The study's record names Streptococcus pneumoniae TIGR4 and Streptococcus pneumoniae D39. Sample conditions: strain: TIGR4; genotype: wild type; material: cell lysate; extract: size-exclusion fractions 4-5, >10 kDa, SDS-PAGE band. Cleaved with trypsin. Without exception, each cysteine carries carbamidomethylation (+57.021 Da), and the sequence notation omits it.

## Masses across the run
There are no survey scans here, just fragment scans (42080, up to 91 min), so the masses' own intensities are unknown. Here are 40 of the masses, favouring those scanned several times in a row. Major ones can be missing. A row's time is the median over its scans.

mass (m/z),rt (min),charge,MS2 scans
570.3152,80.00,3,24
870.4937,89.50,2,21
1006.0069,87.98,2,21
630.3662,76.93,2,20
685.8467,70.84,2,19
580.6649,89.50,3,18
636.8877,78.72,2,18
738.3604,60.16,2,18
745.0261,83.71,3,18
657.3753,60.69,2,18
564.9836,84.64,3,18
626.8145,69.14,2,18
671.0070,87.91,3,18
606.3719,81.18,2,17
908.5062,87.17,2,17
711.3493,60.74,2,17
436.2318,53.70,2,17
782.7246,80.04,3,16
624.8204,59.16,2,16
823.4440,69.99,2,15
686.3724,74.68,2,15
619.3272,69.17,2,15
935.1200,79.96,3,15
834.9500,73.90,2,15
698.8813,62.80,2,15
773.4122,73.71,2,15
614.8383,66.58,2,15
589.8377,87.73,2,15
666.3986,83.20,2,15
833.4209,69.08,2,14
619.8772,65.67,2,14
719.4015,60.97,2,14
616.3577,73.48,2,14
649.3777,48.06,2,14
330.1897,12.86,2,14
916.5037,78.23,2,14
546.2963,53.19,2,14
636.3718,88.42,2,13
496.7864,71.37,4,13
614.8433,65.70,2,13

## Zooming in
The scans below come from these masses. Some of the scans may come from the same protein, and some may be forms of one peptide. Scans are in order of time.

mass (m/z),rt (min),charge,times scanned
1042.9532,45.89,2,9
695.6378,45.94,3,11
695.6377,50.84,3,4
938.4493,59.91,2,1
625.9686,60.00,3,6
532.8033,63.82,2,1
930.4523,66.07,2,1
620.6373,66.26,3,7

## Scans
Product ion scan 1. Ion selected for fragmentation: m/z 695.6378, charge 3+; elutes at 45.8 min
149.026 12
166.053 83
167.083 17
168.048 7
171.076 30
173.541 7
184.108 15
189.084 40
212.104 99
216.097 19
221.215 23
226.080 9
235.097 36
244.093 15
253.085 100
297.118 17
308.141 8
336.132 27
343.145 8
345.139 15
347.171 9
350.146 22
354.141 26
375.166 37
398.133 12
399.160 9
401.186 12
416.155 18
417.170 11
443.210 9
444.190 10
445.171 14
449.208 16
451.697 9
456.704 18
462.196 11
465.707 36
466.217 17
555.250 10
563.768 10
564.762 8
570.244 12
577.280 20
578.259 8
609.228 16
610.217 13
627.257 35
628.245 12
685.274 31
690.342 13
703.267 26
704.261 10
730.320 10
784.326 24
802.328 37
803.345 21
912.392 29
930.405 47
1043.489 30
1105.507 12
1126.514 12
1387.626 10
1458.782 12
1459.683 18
Peak assignments: {"166.053": "y1", "253.085": "y2", "354.141": "b3", "930.405": "b8", "465.707": "b8^2", "1043.489": "b9", "1387.626": "b12", "398.133": "y3-H2O", "609.228": "y5-H2O", "610.217": "y5-NH3", "336.132": "b3-H2O", "570.244": "b5-H2O", "685.274": "b6-H2O", "912.392": "b8-H2O", "456.704": "b8-H2O^2", "563.768": "b10-H2O^2", "189.084": "a2", "184.108": "int(PN-CO)", "212.104": "int(PN)", "216.097": "int(TN)", "226.080": "int(NE-H2O)", "244.093": "int(NE)", "345.139": "int(TNE)", "350.146": "int(PHD)", "375.166": "int(PNY)", "462.196": "int(PNYS)"}
Top candidate: ESHPHDVQITNEAPNYSM[Oxidation] (0.99)
Protein: Inosine-5'-monophosphate dehydrogenase (guaB, A0A0H2ZNT2)

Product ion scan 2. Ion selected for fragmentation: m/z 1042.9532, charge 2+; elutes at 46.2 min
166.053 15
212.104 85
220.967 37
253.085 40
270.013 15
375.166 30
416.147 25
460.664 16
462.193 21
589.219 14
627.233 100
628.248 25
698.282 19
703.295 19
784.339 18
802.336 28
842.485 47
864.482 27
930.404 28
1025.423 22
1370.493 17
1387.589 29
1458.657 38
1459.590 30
Same neutral mass as scan 1, at another charge and at about the same time. Shared peaks include scan 1's b8, y1 and y2.
Peak assignments: {"166.053": "y1", "253.085": "y2", "416.147": "y3", "698.282": "y6", "930.404": "b8", "1458.657": "b13", "784.339": "b7-H2O", "212.104": "int(PN)", "375.166": "int(PNY)", "462.193": "int(PNYS)"}
Top candidate: ESHPHDVQITNEAPNYSM[Oxidation] (0.90)
Protein: Inosine-5'-monophosphate dehydrogenase (guaB, A0A0H2ZNT2)

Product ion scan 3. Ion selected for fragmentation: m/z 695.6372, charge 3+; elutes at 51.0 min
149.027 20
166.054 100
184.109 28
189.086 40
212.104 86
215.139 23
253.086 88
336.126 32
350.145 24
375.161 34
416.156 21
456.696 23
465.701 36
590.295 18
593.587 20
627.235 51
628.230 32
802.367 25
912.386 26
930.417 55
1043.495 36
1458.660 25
The same precursor as scan 1, but 5 min later. Recurring here: that scan's b8, b8^2, b9, y1 and y2.
Peak assignments: {"166.054": "y1", "253.086": "y2", "416.156": "y3", "627.235": "y5", "930.417": "b8", "465.701": "b8^2", "1043.495": "b9", "1458.660": "b13", "336.126": "b3-H2O", "912.386": "b8-H2O", "456.696": "b8-H2O^2", "189.086": "a2", "184.109": "int(PN-CO)", "212.104": "int(PN)", "215.139": "int(IT)", "350.145": "int(PHD)"}
Top candidate: ESHPHDVQITNEAPNYSM[Oxidation] (0.90)
Protein: Inosine-5'-monophosphate dehydrogenase (guaB, A0A0H2ZNT2)

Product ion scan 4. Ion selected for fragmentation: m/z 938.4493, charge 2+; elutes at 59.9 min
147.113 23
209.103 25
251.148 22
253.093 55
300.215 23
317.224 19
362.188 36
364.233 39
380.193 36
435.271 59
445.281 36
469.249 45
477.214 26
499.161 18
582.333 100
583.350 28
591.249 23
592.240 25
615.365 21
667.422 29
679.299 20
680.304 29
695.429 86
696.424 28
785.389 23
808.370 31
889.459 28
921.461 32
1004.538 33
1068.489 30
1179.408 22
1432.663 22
Peak assignments: {"147.113": "y1", "317.224": "y3", "445.281": "y5", "921.461": "y9", "380.193": "b3", "680.304": "b6", "808.370": "b7", "362.188": "b3-H2O", "477.214": "b4-H2O", "591.249": "b5-H2O", "592.240": "b5-NH3"}
Top candidate: ELHDNAQFIEM[Oxidation]SGAGLK (0.90)
Protein: Inosine-5'-monophosphate dehydrogenase (guaB, A0A0H2ZNT2)

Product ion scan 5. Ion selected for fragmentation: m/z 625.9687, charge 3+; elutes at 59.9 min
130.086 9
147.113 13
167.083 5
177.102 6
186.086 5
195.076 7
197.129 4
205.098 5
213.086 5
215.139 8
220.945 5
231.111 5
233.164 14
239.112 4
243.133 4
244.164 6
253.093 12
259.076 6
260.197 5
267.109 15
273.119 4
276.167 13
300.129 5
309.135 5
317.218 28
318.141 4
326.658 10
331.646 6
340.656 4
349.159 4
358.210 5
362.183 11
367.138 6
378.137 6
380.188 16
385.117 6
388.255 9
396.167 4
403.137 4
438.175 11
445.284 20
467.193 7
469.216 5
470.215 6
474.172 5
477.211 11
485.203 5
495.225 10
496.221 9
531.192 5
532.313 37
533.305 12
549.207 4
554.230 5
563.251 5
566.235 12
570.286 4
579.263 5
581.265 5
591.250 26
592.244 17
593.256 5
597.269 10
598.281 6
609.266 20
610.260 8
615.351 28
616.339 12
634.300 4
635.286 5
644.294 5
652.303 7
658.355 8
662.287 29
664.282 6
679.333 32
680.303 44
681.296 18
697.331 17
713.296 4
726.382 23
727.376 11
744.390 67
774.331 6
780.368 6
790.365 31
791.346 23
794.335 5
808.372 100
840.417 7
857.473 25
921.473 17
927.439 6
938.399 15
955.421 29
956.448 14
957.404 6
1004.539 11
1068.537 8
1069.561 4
The same neutral mass as scan 4, in a different charge state and at about the same time. Shared peaks include scan 4's b3, b6, b7, y1, y3, y5 and y9.
Peak assignments: {"147.113": "y1", "260.197": "y2", "317.218": "y3", "388.255": "y4", "445.284": "y5", "532.313": "y6", "679.333": "y7", "921.473": "y9", "1068.537": "y10", "243.133": "b2", "380.188": "b3", "495.225": "b4", "609.266": "b5", "680.303": "b6", "340.656": "b6^2", "808.372": "b7", "955.421": "b8", "130.086": "y1-NH3", "615.351": "y7-CH4SO", "744.390": "y8-CH4SO", "790.365": "y8-H2O", "857.473": "y9-CH4SO", "1004.539": "y10-CH4SO", "362.183": "b3-H2O", "477.211": "b4-H2O", "239.112": "b4-H2O^2", "591.250": "b5-H2O", "592.244": "b5-NH3", "662.287": "b6-H2O", "331.646": "b6-H2O^2", "791.346": "b7-NH3", "396.167": "b7-NH3^2", "938.399": "b8-NH3", "469.216": "b8-H2O^2", "664.282": "b11-NH3^2", "215.139": "a2", "581.265": "a5", "652.303": "a6", "780.368": "a7", "927.439": "a8", "186.086": "int(NA)", "253.093": "int(HD)", "273.119": "int(SGAG)", "367.138": "int(HDN)", "438.175": "int(HDNA)"}
Top candidate: ELHDNAQFIEM[Oxidation]SGAGLK (0.99)
Protein: Inosine-5'-monophosphate dehydrogenase (guaB, A0A0H2ZNT2)

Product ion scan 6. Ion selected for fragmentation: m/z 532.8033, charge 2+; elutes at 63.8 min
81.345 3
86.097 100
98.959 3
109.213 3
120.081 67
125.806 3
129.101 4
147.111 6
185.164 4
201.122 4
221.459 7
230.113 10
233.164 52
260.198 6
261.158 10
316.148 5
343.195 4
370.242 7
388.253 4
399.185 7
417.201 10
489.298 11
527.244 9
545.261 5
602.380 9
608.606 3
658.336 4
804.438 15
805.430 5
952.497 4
Peak assignments: {"147.111": "y1", "260.198": "y2", "388.253": "y3", "489.298": "y4", "602.380": "y5", "804.438": "y7", "261.158": "b2", "129.101": "y1-H2O", "370.242": "y3-H2O", "233.164": "a2", "230.113": "int(TQ)", "316.148": "int(SDL)", "343.195": "int(LTQ)", "86.097": "immonium L/I", "120.081": "immonium F"}
Top candidate: IFSDLTQIK (0.99)
Protein: ATP synthase subunit delta (atpH, Q04HT6)

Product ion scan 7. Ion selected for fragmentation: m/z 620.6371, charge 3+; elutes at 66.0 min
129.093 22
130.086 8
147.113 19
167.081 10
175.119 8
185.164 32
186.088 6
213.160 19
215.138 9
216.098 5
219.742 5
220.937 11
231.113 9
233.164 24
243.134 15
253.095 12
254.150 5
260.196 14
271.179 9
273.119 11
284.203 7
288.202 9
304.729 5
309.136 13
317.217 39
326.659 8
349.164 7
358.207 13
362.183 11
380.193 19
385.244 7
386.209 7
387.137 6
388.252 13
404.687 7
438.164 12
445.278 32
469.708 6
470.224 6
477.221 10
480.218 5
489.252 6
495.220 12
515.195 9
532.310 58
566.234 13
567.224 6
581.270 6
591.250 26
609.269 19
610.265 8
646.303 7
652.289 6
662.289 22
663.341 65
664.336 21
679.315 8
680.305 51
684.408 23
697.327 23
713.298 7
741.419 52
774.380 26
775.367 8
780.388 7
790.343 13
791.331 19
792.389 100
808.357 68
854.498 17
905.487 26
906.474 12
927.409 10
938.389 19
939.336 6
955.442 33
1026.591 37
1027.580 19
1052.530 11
Relative to scan 4, this peptide measures about 15.99 Da lighter. Shared peaks include scan 4's b3, b6, b7, y1, y3 and y5. Shifted by that mass: scan 4's y9 to 905.487.
Peak assignments: {"147.113": "y1", "260.196": "y2", "317.217": "y3", "388.252": "y4", "445.278": "y5", "532.310": "y6", "663.341": "y7", "792.389": "y8", "905.487": "y9", "1052.530": "y10", "243.134": "b2", "380.193": "b3", "495.220": "b4", "609.269": "b5", "680.305": "b6", "808.357": "b7", "404.687": "b7^2", "955.442": "b8", "130.086": "y1-NH3", "774.380": "y8-H2O", "775.367": "y8-NH3", "362.183": "b3-H2O", "591.250": "b5-H2O", "662.289": "b6-H2O", "790.343": "b7-H2O", "791.331": "b7-NH3", "938.389": "b8-NH3", "469.708": "b8-NH3^2", "215.138": "a2", "581.270": "a5", "186.088": "int(NA)", "216.098": "int(SGA)", "253.095": "int(HD)", "273.119": "int(SGAG)", "480.218": "int(LHDN)"}
Top candidate: ELHDNAQFIEMSGAGLK (0.99)
Protein: Inosine-5'-monophosphate dehydrogenase (guaB, A0A0H2ZNT2)

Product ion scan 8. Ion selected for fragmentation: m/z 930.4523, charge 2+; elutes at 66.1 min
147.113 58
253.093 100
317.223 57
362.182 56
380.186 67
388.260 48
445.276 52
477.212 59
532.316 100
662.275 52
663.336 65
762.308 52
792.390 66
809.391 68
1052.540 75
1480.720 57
The same neutral mass as scan 7, in a different charge state and at about the same time. The peaks in common include that scan's b3, y1, y3, y4, y5, y6, y8 and y10.
Peak assignments: {"147.113": "y1", "317.223": "y3", "388.260": "y4", "445.276": "y5", "532.316": "y6", "792.390": "y8", "1052.540": "y10", "1480.720": "y14", "809.391": "y15^2", "380.186": "b3", "362.182": "b3-H2O", "477.212": "b4-H2O", "253.093": "int(HD)"}
Top candidate: ELHDNAQFIEMSGAGLK (0.99)
Protein: Inosine-5'-monophosphate dehydrogenase (guaB, A0A0H2ZNT2)

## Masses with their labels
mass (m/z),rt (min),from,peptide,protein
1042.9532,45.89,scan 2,ESHPHDVQITNEAPNYSM[Oxidation],guaB
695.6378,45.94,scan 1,ESHPHDVQITNEAPNYSM[Oxidation],guaB
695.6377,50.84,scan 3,ESHPHDVQITNEAPNYSM[Oxidation],guaB
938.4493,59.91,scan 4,ELHDNAQFIEM[Oxidation]SGAGLK,guaB
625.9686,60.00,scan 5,ELHDNAQFIEM[Oxidation]SGAGLK,guaB
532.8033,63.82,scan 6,IFSDLTQIK,atpH
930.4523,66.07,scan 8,ELHDNAQFIEMSGAGLK,guaB
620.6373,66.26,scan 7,ELHDNAQFIEMSGAGLK,guaB

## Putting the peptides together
- Scans 1, 2, 3, 4, 5, 7 and 8: 2 peptides of Inosine-5'-monophosphate dehydrogenase (guaB, A0A0H2ZNT2). These scans cover residues 458-492 of its 492 residues.